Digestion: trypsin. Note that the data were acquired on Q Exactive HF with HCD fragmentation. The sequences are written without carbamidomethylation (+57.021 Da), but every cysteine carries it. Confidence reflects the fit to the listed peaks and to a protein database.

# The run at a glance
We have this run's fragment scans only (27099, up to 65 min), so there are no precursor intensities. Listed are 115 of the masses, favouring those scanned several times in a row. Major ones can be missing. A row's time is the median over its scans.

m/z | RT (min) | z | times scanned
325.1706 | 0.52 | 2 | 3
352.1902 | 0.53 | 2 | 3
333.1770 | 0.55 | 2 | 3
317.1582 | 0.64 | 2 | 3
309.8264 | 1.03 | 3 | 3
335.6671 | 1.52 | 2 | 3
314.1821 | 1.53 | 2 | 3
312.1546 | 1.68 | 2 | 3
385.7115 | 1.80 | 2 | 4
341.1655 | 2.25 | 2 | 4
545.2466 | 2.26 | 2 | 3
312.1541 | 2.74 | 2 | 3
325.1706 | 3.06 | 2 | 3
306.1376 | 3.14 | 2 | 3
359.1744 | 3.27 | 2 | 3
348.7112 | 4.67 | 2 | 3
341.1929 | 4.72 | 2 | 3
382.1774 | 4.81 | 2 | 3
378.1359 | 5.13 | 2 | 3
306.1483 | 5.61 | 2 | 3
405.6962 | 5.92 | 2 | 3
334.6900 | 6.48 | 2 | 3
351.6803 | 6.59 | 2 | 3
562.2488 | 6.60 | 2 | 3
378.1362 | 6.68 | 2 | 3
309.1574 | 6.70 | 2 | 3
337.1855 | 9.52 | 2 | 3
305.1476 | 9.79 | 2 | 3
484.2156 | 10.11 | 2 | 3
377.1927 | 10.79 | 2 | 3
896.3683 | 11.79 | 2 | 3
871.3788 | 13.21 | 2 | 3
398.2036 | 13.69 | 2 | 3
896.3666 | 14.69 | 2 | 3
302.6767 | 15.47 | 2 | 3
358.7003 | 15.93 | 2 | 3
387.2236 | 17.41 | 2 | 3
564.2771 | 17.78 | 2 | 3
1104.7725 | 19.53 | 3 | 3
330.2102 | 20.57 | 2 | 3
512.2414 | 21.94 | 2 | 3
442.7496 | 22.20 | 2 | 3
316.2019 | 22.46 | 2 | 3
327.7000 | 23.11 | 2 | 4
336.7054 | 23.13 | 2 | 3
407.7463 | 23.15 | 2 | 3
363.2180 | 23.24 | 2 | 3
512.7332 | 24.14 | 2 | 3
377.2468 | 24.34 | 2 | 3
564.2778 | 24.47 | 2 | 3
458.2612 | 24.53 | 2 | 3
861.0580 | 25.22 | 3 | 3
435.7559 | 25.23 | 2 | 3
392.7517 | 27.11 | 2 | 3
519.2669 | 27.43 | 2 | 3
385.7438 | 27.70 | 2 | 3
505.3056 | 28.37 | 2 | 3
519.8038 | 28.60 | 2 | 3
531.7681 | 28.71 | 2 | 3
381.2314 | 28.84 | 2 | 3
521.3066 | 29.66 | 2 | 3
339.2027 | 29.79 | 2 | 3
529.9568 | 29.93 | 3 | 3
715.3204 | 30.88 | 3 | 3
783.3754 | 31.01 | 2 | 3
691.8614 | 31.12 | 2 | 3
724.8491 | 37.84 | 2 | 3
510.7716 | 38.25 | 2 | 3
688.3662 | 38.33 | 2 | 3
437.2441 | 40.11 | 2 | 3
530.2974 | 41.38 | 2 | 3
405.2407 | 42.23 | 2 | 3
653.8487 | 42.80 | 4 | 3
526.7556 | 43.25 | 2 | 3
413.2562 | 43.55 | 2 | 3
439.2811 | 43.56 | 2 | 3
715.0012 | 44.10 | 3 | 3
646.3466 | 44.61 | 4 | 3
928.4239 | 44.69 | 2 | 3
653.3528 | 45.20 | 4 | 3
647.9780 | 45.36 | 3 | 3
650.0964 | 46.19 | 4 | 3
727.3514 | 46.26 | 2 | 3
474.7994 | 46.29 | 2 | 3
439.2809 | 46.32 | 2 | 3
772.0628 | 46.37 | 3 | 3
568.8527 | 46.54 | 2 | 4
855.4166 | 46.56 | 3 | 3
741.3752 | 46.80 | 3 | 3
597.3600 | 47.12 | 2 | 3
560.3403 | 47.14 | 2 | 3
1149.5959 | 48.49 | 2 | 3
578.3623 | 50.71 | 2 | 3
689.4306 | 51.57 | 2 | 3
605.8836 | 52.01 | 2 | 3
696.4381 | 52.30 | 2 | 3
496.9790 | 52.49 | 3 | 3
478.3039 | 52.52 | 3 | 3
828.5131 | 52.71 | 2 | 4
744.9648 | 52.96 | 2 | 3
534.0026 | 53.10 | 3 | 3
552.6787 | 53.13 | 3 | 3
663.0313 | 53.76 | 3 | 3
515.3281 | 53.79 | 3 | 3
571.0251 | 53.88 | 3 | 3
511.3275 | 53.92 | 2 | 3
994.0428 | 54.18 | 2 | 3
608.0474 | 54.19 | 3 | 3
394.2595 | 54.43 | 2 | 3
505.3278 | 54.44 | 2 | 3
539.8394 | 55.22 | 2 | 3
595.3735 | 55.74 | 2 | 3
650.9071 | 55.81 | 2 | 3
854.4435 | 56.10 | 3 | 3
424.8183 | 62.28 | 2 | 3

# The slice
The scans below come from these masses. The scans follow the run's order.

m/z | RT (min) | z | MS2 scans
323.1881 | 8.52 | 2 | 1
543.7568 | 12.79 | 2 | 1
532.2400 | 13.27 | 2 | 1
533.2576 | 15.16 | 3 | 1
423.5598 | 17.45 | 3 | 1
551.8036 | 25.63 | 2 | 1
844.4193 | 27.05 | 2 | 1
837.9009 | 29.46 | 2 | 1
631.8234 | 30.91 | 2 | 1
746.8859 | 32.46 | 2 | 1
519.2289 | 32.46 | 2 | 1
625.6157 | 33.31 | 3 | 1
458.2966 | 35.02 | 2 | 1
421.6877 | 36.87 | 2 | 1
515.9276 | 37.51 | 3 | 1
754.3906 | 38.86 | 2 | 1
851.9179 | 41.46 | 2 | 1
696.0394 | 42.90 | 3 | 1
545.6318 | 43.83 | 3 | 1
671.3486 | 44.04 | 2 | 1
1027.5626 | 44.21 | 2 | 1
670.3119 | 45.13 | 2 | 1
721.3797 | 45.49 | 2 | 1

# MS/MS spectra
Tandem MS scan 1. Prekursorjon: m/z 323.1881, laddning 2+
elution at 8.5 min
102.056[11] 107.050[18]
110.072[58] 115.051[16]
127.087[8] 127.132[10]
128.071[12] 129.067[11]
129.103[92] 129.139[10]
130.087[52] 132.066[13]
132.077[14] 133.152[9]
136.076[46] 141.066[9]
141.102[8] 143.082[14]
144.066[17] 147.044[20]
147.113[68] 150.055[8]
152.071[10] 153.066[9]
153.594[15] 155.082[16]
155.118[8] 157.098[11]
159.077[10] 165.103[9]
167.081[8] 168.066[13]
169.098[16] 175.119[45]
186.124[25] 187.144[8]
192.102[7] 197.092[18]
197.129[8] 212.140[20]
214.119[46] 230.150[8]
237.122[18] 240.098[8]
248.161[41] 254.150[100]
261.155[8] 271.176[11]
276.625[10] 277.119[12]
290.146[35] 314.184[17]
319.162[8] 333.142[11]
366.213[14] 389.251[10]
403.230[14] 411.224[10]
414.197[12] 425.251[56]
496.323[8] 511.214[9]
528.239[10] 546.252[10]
Marked peaks: no assignments
Top hit: unknown

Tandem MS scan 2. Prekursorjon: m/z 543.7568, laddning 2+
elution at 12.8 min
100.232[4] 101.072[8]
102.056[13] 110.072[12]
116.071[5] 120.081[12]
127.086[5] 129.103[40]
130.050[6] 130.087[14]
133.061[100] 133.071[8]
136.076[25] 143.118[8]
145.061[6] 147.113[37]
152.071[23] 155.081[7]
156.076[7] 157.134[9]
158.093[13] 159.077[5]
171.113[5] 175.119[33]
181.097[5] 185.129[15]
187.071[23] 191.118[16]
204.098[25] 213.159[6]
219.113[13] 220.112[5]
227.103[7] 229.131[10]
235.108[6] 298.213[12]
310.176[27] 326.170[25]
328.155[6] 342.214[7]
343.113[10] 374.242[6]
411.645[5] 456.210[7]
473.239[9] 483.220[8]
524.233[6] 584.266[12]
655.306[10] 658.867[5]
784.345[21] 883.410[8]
Marked peaks:
133.06  y(1)+
204.10  y(2)+
187.07  y(2)-NH3+
784.35  b(7)+
102.06  immonium E
584.27  b(5)+
655.31  b(6)+
483.22  PEQQ internal
101.07  immonium Q
883.41  b(8)+
456.21  b(4)+
328.16  b(3)+
171.11  a(2)+
181.10  b(2)-H2O+
Top hit: TPEQQAEVAN (99%)

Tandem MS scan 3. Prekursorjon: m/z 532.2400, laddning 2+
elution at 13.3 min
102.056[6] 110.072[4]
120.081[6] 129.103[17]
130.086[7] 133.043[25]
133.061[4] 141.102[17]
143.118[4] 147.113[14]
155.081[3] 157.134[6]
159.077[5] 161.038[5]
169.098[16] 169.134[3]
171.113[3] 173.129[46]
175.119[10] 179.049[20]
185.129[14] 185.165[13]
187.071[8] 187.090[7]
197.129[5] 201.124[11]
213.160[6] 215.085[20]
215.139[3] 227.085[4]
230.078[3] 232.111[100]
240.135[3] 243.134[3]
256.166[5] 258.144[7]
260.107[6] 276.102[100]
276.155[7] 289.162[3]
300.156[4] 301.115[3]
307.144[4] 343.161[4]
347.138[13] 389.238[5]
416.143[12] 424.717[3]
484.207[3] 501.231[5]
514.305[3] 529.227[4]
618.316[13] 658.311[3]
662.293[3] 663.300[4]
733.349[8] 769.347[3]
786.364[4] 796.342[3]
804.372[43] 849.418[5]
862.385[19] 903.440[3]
Marked peaks:
232.11  a(2)+
804.37  y(7)+
133.04  a(1)+
129.10  y(1)-H2O+
147.11  y(1)+
618.32  y(5)+
416.14  GEND internal
130.09  y(1)-NH3+
258.14  y(2)-H2O+
276.16  y(2)+
260.11  b(2)+
102.06  immonium E
389.24  y(3)+
786.36  y(7)-H2O+
343.16  NDI internal
903.44  y(8)+
301.12  GEN internal
Top hit: CVGENDIEK (99%)

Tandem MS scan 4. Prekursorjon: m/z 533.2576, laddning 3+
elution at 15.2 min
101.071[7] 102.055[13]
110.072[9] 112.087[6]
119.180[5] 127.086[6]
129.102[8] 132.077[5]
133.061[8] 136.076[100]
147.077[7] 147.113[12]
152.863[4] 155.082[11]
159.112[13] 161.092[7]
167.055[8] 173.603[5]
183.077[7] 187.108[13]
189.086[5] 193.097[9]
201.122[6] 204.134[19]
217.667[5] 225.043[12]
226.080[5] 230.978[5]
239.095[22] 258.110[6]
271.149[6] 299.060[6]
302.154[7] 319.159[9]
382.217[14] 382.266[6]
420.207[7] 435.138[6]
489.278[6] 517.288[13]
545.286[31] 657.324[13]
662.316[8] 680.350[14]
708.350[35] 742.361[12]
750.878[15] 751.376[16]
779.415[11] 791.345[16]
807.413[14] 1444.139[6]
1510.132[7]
Marked peaks:
136.08  immonium Y
708.35  b(5)+
545.29  b(4)+
204.13  y(2)+
791.35  y(7)+
382.22  b(3)+
680.35  a(5)+
807.41  b(6)+
517.29  a(4)+
102.06  immonium E
187.11  y(2)-NH3+
147.11  y(1)+
779.42  a(6)+
319.16  y(3)+
129.10  y(1)-H2O+
662.32  y(6)+
420.21  y(4)+
101.07  immonium Q
112.09  immonium R-NH3
Top hit: RPQYYVENQTDGK (99%)

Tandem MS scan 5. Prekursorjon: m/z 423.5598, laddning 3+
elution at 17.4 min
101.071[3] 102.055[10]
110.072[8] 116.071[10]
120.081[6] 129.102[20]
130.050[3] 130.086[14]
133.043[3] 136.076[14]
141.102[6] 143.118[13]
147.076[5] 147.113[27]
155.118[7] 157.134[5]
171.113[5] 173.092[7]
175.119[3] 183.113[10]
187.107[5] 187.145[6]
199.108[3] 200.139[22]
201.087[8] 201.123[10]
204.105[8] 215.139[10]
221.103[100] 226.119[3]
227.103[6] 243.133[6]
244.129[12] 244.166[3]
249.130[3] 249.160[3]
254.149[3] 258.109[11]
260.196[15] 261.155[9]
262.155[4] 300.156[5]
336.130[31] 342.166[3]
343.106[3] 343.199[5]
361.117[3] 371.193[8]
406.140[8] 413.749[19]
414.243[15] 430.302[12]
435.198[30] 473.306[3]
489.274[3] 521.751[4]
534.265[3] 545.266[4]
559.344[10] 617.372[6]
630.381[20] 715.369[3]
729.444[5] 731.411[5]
Marked peaks: no assignments
Top hit: unassigned

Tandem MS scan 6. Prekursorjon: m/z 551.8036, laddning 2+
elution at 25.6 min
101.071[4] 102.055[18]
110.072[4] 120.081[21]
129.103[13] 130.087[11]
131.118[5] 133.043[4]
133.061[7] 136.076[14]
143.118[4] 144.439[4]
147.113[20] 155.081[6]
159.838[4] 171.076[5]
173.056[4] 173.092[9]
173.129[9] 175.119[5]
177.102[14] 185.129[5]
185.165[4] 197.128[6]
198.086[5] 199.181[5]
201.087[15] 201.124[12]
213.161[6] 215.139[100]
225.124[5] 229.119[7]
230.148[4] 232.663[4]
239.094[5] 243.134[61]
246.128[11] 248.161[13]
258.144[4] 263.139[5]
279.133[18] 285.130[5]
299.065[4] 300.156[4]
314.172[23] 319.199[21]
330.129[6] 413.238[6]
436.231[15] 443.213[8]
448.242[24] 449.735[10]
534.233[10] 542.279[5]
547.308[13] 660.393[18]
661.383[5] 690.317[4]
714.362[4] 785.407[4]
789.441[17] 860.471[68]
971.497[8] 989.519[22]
Marked peaks:
215.14  a(2)+
860.47  y(8)+
243.13  b(2)+
448.24  y(4)+
314.17  b(3)+
989.52  y(9)+
319.20  y(3)+
147.11  y(1)+
102.06  immonium E
660.39  y(6)+
789.44  y(7)+
201.09  EA internal
129.10  y(1)-H2O+
547.31  y(5)+
248.16  y(2)+
201.12  VE-CO internal
130.09  y(1)-NH3+
173.09  AT internal
971.50  y(9)-H2O+
443.21  b(4)+
229.12  VE internal
213.16  LV internal
413.24  AELV internal
330.13  EAE internal
155.08  AT-H2O internal
225.12  b(2)-H2O+
300.16  VEA internal
185.17  LV-CO internal
230.15  y(2)-H2O+
Top hit: IEAELVEATK (99%)

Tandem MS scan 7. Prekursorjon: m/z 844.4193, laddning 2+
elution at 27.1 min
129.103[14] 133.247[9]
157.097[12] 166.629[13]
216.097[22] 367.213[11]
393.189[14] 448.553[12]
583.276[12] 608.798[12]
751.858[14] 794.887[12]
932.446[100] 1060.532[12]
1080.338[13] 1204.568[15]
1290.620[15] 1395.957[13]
Marked peaks:
932.45  y(8)+
129.10  a(2)+
393.19  y(3)+
794.89  y(14)++
157.10  b(2)+
1060.53  y(9)+
Top hit: VGIEDNKPEAIESMR (90%)

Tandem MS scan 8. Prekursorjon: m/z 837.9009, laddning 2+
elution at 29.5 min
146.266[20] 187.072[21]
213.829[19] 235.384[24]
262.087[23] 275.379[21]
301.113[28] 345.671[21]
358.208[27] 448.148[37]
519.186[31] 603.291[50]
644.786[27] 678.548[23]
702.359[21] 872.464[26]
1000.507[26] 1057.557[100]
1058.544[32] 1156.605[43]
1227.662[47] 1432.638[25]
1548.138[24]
Marked peaks:
1057.56  y(12)+
603.29  y(6)+
1227.66  y(14)+
1156.61  y(13)+
448.15  b(4)+
519.19  b(5)+
301.11  b(3)+
358.21  y(3)+
872.46  y(9)+
262.09  NM[+15.9949] internal
702.36  y(7)+
187.07  b(2)+
Top hit: DANM[+15.9949]AVGGAGIVGGMNPK (99%)

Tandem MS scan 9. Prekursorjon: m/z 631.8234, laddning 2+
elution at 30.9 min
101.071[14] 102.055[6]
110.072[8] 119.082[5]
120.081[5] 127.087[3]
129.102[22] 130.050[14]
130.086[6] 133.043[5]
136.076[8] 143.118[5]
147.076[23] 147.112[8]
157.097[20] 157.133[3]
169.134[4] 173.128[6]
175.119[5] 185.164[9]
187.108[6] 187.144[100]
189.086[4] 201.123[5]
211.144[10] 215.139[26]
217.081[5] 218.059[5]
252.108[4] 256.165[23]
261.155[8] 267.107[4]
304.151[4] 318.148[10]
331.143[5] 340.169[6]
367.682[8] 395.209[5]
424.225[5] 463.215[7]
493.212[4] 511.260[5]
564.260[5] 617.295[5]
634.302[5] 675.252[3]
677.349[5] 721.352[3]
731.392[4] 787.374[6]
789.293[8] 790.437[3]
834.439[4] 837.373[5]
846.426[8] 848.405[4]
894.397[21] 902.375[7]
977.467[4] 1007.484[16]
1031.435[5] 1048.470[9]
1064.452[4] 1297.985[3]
Marked peaks:
256.17  b(3)+
129.10  a(2)+
894.40  y(8)+
157.10  b(2)+
1007.48  y(9)+
147.11  y(1)+
261.16  y(2)+
463.22  y(4)+
130.09  y(1)-NH3+
677.35  y(6)+
133.04  immonium C(cam)
837.37  y(7)+
564.26  y(5)+
331.14  LGC internal
Top hit: GVVLGCLTSDNK (99%)

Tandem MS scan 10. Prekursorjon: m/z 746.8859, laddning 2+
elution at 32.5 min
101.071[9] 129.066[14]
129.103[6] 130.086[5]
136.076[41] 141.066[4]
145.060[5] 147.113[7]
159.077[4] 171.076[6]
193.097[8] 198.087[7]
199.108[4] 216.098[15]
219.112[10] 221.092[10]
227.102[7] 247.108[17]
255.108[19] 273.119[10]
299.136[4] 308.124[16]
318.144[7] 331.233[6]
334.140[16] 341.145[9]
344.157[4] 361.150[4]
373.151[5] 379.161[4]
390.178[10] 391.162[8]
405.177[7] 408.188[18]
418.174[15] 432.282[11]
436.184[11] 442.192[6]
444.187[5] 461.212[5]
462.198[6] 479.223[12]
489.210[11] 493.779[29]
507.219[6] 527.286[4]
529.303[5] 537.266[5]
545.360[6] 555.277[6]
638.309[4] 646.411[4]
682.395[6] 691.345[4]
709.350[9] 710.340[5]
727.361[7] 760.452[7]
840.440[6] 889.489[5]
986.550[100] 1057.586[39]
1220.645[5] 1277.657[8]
Marked peaks:
986.55  y(9)+
136.08  immonium Y
1057.59  y(10)+
493.78  y(9)++
255.11  b(4)-H2O+
408.19  a(5)+
308.12  SGY internal
216.10  b(3)+
418.17  b(5)-H2O+
129.07  b(2)+
479.22  a(6)+
436.18  b(5)+
489.21  b(6)-H2O+
432.28  y(4)+
221.09  GY internal
273.12  b(4)+
341.15  PEN internal
101.07  a(2)+
193.10  GY-CO internal
1277.66  y(12)+
198.09  b(3)-H2O+
147.11  y(1)+
760.45  y(7)+
227.10  PE internal
129.10  y(1)-H2O+
555.28  PENTL internal
442.19  PENT internal
545.36  y(5)+
331.23  y(3)+
507.22  b(6)+
889.49  y(8)+
130.09  y(1)-NH3+
1220.65  y(11)+
529.30  y(10)++
145.06  SG internal
159.08  AS internal
379.16  ASGY internal
199.11  PE-CO internal
646.41  y(6)+
141.07  AS-H2O internal
Top hit: GASGYAPENTLTAIK (99%)

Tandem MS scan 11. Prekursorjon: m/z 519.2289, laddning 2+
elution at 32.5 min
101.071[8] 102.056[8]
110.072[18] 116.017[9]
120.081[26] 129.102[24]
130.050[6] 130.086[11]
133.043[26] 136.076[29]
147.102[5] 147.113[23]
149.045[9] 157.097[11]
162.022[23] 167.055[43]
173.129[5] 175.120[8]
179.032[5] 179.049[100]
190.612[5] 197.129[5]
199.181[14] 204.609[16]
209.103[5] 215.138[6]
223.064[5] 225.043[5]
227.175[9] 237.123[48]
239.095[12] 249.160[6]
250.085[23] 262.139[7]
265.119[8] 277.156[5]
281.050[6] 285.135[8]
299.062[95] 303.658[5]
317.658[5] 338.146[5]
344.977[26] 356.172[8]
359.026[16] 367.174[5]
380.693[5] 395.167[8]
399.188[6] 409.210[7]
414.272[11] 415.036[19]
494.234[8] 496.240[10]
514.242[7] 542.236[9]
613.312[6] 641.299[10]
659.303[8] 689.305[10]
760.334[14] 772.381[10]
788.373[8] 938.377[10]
Marked peaks:
179.05  y(1)+
120.08  immonium F
133.04  immonium C(cam)
129.10  a(2)+
250.09  y(2)+
110.07  immonium H
157.10  b(2)+
641.30  b(6)+
938.38  y(8)+
102.06  immonium E
788.37  b(7)+
395.17  GEAH internal
494.23  b(5)+
356.17  AHF internal
613.31  a(6)+
338.15  EAH internal
Top hit: VGEAHFFAC (99%)

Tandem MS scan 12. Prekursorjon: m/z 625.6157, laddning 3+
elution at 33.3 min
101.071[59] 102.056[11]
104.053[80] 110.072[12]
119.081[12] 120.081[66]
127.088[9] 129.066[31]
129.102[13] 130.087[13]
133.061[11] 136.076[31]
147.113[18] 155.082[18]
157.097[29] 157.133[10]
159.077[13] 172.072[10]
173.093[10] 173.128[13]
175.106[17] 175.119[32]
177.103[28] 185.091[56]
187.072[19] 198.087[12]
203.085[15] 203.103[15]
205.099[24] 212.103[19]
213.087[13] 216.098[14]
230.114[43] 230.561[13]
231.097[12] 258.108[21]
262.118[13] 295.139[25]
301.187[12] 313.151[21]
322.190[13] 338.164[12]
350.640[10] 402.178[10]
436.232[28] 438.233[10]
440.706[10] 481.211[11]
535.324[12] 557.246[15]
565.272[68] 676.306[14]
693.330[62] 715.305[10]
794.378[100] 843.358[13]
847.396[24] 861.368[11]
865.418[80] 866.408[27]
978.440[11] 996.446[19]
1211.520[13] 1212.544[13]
Marked peaks:
794.38  y(6)+
104.05  immonium M
865.42  y(7)+
565.27  y(4)+
120.08  immonium F
693.33  y(5)+
101.07  a(2)+
185.09  TT-H2O internal
230.11  b(3)+
175.12  y(1)+
129.07  b(2)+
436.23  y(3)+
177.10  GF-CO internal
205.10  GF internal
847.40  y(7)-H2O+
313.15  b(4)-H2O+
258.11  QE internal
996.45  y(8)+
187.07  EG internal
212.10  b(3)-H2O+
155.08  AT-H2O internal
175.11  TT-CO internal
203.09  MA internal
203.10  TT internal
676.31  y(5)-NH3+
216.10  GGT internal
213.09  TE-H2O internal
262.12  NF internal
159.08  GT internal
322.19  y(2)+
231.10  TE internal
338.16  y(5)-H2O++
198.09  GGT-H2O internal
102.06  immonium E
978.44  y(8)-H2O+
861.37  b(10)-H2O+
173.09  AT internal
Top hit: GATTEGFGGTMATQENFR (99%)

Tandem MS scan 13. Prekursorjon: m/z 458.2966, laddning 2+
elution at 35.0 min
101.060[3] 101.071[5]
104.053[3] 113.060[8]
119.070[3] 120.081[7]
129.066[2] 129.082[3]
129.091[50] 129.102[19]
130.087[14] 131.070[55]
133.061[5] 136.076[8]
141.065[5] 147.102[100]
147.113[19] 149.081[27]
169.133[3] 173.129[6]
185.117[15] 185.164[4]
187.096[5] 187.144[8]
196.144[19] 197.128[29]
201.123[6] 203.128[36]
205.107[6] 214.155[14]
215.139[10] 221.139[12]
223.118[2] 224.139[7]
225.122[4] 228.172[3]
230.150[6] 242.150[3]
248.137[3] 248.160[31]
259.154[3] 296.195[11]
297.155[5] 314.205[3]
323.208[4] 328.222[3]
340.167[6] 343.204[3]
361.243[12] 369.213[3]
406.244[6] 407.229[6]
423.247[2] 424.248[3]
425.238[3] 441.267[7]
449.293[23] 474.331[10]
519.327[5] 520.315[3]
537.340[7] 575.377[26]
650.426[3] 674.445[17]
Marked peaks:
248.16  y(2)+
575.38  y(5)+
449.29  precursor-H2O++
129.10  y(1)-H2O+
147.11  y(1)+
674.45  y(6)+
130.09  y(1)-NH3+
214.16  a(2)+
361.24  y(3)+
296.20  LVT-H2O internal
474.33  y(4)+
537.34  b(5)-H2O+
224.14  b(2)-H2O+
230.15  y(2)-H2O+
101.07  a(1)+
323.21  b(3)-H2O+
225.12  b(2)-NH3+
650.43  b(6)-H2O+
314.21  LVT internal
328.22  TLL internal
242.15  b(2)+
425.24  b(4)-NH3+
Top hit: QLVTLLTK (99%)

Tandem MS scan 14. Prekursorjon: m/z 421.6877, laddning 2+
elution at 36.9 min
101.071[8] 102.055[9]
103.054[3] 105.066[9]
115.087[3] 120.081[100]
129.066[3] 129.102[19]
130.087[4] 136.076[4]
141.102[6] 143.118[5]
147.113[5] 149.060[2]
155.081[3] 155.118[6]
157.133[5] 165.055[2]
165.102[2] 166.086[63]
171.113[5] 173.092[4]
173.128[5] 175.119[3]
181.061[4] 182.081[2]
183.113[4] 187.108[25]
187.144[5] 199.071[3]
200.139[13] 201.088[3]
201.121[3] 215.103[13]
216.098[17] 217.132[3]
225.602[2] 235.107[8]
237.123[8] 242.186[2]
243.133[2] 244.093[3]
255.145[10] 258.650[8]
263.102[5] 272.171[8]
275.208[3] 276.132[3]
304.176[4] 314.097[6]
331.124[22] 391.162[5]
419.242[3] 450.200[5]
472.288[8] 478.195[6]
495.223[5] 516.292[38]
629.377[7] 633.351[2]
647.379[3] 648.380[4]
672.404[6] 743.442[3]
Marked peaks:
120.08  immonium F
166.09  y(1)+
331.12  b(3)+
216.10  b(2)+
235.11  DF-CO internal
101.07  immonium Q
237.12  y(2)+
478.20  b(4)+
314.10  b(3)-NH3+
495.22  y(4)-NH3+
263.10  DF internal
391.16  QDF internal
450.20  a(4)+
276.13  FQ internal
244.09  QD internal
199.07  b(2)-NH3+
Top hit: SQDFQAF (95%)

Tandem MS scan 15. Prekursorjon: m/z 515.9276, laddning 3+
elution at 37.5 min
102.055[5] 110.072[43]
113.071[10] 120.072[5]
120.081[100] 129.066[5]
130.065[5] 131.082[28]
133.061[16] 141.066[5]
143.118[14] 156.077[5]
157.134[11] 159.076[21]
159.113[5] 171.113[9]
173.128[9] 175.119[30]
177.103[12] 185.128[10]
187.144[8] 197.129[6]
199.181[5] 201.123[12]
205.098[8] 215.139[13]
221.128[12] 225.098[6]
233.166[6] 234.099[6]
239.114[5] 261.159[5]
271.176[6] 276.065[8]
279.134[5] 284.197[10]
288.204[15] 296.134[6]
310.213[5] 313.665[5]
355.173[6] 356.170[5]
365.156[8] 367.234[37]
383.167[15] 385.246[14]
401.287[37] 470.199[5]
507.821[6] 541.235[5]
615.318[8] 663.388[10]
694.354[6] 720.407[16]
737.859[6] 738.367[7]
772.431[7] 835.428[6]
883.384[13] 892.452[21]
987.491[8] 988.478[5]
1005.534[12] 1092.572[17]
Marked peaks:
120.08  immonium F
110.07  immonium H
401.29  y(3)+
175.12  y(1)+
131.08  a(2)+
892.45  y(8)+
159.08  b(2)+
1092.57  y(10)+
720.41  y(6)+
383.17  SGTH internal
288.20  y(2)+
143.12  IG-CO internal
883.38  b(10)+
1005.53  y(9)+
201.12  SI internal
177.10  GF-CO internal
663.39  y(5)+
171.11  IG internal
173.13  SI-CO internal
205.10  GF internal
615.32  y(11)++
738.37  y(14)++ isotope
296.13  GTH internal
225.10  HS internal
694.35  y(13)++
737.86  y(14)++
835.43  y(7)+
271.18  y(2)-NH3+
541.24  b(6)+
141.07  b(2)-H2O+
356.17  b(8)++
239.11  TH internal
Top hit: ASGTHSIGDGFDLIR (99%)

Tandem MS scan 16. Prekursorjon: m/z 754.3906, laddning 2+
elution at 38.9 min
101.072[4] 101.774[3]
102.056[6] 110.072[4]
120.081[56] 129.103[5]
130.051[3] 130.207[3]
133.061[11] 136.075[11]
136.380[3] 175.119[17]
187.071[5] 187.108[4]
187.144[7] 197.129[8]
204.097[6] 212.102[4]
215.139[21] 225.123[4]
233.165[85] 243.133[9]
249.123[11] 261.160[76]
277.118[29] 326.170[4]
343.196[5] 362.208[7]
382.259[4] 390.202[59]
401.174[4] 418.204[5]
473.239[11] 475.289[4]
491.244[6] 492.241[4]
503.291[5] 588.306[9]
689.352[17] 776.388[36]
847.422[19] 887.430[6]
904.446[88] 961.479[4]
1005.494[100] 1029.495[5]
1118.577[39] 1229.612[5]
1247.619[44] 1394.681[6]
Marked peaks:
1005.49  y(10)+
904.45  y(9)+
233.17  a(2)+
261.16  b(2)+
390.20  b(3)+
120.08  immonium F
1247.62  y(12)+
1118.58  y(11)+
776.39  y(7)+
277.12  FE internal
215.14  LT internal
847.42  y(8)+
689.35  y(6)+
175.12  y(1)+
249.12  FE-CO internal
243.13  EL internal
588.31  y(5)+
197.13  LT-H2O internal
187.14  LT-CO internal
362.21  a(3)+
1394.68  y(13)+
102.06  immonium E
418.20  y(3)+
503.29  b(4)+
343.20  LTGA internal
1229.61  y(12)-H2O+
225.12  EL-H2O internal
401.17  y(3)-NH3+
475.29  a(4)+
Top hit: IFELTGASTGLNER (99%)

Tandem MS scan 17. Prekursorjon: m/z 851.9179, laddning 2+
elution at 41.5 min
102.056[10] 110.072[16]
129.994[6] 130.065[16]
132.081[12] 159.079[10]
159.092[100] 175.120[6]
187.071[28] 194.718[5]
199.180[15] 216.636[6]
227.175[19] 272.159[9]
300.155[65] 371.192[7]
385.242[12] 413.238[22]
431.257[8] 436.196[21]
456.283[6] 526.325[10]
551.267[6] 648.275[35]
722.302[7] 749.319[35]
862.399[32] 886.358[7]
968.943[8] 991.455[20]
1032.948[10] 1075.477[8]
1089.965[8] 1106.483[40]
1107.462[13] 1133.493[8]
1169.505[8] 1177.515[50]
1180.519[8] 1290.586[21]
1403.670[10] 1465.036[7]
Marked peaks:
300.16  b(3)+
1177.52  y(10)+
1106.48  y(9)+
648.28  y(5)+
749.32  y(6)+
862.40  y(7)+
187.07  b(2)+
413.24  b(4)+
1290.59  y(11)+
436.20  y(3)+
991.46  y(8)+
227.18  IL internal
199.18  IL-CO internal
385.24  a(4)+
1403.67  y(12)+
526.33  b(5)+
159.08  a(2)+
102.06  immonium E
272.16  a(3)+
175.12  y(1)+
Top hit: GEILLADEITPDTCR (99%)

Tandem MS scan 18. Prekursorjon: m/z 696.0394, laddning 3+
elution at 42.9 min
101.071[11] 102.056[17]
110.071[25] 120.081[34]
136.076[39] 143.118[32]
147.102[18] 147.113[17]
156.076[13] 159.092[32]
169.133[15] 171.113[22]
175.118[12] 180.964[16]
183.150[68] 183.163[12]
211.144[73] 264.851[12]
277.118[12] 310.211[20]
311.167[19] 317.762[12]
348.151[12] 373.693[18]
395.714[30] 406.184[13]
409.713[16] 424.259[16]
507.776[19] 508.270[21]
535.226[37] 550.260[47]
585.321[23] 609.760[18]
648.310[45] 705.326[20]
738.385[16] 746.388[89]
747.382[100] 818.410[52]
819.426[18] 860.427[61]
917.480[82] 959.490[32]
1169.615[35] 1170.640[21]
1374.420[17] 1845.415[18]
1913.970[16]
Marked peaks:
746.39  y(6)+
917.48  b(9)+
211.14  PL internal
183.15  PL-CO internal
860.43  y(7)+
818.41  b(8)+
550.26  y(4)+
648.31  PGHNEI internal
535.23  PGHNE internal
1169.62  y(10)+
143.12  a(2)+
959.49  y(8)+
159.09  immonium W
110.07  immonium H
585.32  y(10)++
171.11  b(2)+
310.21  IVP internal
705.33  b(7)+
507.78  b(10)++
373.69  y(6)++
147.11  y(1)+
102.06  immonium E
409.71  b(8)++
406.18  PGHN internal
348.15  y(2)-NH3+
Top hit: VAPGHNEIVPLVNPVNAW[+31.9898]K (90%)

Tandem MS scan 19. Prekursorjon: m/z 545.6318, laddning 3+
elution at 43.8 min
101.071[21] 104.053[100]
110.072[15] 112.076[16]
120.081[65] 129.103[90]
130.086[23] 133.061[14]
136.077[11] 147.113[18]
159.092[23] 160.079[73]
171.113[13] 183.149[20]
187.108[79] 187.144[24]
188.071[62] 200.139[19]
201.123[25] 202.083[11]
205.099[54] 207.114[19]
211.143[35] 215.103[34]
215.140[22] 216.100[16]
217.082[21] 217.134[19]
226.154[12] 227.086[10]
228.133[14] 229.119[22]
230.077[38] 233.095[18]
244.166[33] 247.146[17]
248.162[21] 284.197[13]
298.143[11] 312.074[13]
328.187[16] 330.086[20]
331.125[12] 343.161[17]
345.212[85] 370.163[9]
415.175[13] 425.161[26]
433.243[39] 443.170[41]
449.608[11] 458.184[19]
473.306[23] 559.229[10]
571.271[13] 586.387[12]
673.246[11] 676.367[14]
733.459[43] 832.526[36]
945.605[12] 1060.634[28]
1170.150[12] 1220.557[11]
Marked peaks:
104.05  immonium M
129.10  y(1)-H2O+
345.21  y(3)+
120.08  immonium F
205.10  a(2)+
733.46  y(6)+
832.53  y(7)+
1060.63  y(9)+
130.09  y(1)-NH3+
473.31  y(4)+
248.16  y(2)+
458.18  DNID internal
147.11  y(1)+
233.10  b(2)+
343.16  DNI internal
328.19  y(3)-NH3+
586.39  y(5)+
331.13  TDN internal
945.61  y(8)+
673.25  b(6)-NH3+
Top hit: MTDNIDIVFLKPTK (99%)

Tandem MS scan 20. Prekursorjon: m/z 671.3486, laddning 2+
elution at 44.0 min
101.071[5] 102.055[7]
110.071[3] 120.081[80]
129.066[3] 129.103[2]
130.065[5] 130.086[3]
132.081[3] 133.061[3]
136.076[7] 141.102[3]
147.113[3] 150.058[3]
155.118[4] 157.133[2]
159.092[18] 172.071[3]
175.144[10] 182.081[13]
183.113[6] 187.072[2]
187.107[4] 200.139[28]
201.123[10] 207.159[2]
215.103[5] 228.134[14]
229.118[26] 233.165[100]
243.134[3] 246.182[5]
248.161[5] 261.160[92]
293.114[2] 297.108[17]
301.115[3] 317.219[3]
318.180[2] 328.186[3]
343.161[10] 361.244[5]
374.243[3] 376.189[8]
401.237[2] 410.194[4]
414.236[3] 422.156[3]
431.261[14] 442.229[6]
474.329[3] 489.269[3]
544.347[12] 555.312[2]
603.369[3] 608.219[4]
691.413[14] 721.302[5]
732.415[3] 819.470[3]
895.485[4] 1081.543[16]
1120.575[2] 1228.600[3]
Marked peaks:
233.17  a(2)+
261.16  b(2)+
120.08  immonium F
1081.54  y(9)+
136.08  immonium Y
102.06  immonium E
248.16  y(2)+
361.24  y(3)+
895.49  y(7)+
147.11  y(1)+
732.42  y(6)+
243.13  EI internal
422.16  EYE internal
130.09  y(1)-NH3+
1228.60  y(10)+
474.33  y(4)+
603.37  y(5)+
293.11  EY internal
318.18  b(3)+
129.10  y(1)-H2O+
187.07  GE internal
Top hit: LFGEYEEIITK (99%)

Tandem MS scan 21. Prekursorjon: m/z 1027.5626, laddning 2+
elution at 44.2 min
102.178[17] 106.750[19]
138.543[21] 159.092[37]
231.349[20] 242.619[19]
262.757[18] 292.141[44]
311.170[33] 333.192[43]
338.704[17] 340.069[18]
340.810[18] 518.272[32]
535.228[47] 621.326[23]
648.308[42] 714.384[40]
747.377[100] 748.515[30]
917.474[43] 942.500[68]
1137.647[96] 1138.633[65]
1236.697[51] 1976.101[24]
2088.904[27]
Against scan 18, this peptide measures about 31.99 Da lighter. Recurring here: scan 18's b(9)+. Moved by the same mass: that scan's y(4)+ to 518.27, y(10)+ to 1137.65.
Marked peaks:
1137.65  y(10)+
942.50  y(17)++
1236.70  y(11)+
917.47  b(9)+
333.19  y(2)+
648.31  PGHNEI internal
714.38  y(6)+
159.09  immonium W
311.17  VNP internal
518.27  y(4)+
Top hit: VAPGHNEIVPLVNPVNAWK (90%)

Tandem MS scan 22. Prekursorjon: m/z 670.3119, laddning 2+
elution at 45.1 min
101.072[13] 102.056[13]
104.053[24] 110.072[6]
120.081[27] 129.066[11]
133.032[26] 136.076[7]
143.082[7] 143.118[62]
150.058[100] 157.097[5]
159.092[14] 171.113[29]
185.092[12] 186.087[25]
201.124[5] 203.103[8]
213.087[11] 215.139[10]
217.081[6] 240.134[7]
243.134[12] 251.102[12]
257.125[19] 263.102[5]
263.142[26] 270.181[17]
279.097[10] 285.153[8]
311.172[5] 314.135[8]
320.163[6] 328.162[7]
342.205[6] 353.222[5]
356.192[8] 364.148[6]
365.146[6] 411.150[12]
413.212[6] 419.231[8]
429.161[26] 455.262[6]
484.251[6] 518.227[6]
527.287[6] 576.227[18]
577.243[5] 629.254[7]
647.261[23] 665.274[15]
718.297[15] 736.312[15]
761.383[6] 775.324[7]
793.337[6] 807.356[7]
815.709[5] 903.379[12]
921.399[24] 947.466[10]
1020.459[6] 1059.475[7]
Marked peaks:
150.06  y(1)+
143.12  GI-CO internal
171.11  GI internal
120.08  immonium F
429.16  b(4)-H2O+
263.14  y(2)+
186.09  GQ internal
104.05  immonium M
921.40  b(9)+
647.26  b(6)-H2O+
257.13  AGQ internal
576.23  b(5)-H2O+
270.18  VGI internal
736.31  b(7)+
718.30  b(7)-H2O+
665.27  b(6)+
101.07  immonium Q
102.06  a(1)+
903.38  b(9)-H2O+
213.09  b(2)-H2O+
129.07  AG internal
356.19  AGQV internal
285.15  GQV internal
203.10  a(2)+
314.14  b(3)-H2O+
419.23  y(4)+
143.08  AA internal
328.16  AAGQ internal
1059.48  b(11)-H2O+
775.32  b(8)-H2O+
320.16  y(3)+
1020.46  b(10)+
793.34  b(8)+
217.08  TD internal
364.15  TDF internal
263.10  DF internal
157.10  VG internal
Top hit: ETTDFAAGQVGIM (99%)

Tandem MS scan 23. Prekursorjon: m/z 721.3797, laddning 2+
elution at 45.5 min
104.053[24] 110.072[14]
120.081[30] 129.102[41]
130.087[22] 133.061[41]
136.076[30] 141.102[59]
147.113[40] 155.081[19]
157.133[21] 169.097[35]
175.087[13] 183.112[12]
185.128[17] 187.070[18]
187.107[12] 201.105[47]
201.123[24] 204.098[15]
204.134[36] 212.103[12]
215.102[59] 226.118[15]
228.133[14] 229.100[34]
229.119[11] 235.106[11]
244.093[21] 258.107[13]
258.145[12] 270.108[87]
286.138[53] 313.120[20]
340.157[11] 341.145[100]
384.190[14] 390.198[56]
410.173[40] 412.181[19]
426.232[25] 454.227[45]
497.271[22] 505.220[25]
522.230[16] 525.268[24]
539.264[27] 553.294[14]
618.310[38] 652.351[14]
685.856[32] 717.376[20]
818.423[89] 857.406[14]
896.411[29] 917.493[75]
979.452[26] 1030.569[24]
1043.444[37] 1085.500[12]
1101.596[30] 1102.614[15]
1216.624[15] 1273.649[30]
Marked peaks:
341.15  b(4)+
818.42  y(8)+
270.11  PGD internal
917.49  y(9)+
141.10  a(2)+
390.20  y(4)+
286.14  LDG internal
454.23  PGDAL internal
129.10  y(1)-H2O+
147.11  y(1)+
618.31  y(6)+
204.13  y(2)+
169.10  b(2)+
685.86  y(14)++
1101.60  y(11)+
1273.65  y(13)+
505.22  y(5)+
525.27  b(6)+
201.12  VT internal
1030.57  y(10)+
130.09  y(1)-NH3+
497.27  a(6)+
157.13  AL-CO internal
244.09  GDA internal
717.38  y(7)+
412.18  b(5)+
155.08  PG internal
187.07  DA internal
185.13  AL internal
1216.62  y(12)+
226.12  b(3)+
384.19  a(5)+
553.29  PGDALV internal
187.11  y(2)-NH3+
183.11  VT-H2O internal
229.12  LD internal
Top hit: APGDALVTVLDGEGK (99%)

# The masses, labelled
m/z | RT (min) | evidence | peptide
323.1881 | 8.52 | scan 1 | not assigned
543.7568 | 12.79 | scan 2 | TPEQQAEVAN
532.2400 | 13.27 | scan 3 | CVGENDIEK
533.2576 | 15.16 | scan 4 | RPQYYVENQTDGK
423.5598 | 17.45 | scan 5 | not assigned
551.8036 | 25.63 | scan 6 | IEAELVEATK
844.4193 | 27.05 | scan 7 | VGIEDNKPEAIESMR
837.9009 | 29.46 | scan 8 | DANM[+15.9949]AVGGAGIVGGMNPK
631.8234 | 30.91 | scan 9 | GVVLGCLTSDNK
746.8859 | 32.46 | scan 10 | GASGYAPENTLTAIK
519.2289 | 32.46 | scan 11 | VGEAHFFAC
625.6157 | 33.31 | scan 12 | GATTEGFGGTMATQENFR
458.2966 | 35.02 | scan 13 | QLVTLLTK
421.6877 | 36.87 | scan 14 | SQDFQAF
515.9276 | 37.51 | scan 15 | ASGTHSIGDGFDLIR
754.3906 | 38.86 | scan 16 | IFELTGASTGLNER
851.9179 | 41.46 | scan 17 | GEILLADEITPDTCR
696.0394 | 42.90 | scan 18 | VAPGHNEIVPLVNPVNAW[+31.9898]K
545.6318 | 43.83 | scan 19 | MTDNIDIVFLKPTK
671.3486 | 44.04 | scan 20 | LFGEYEEIITK
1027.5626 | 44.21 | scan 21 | VAPGHNEIVPLVNPVNAWK
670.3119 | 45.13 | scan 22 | ETTDFAAGQVGIM
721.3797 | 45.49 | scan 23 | APGDALVTVLDGEGK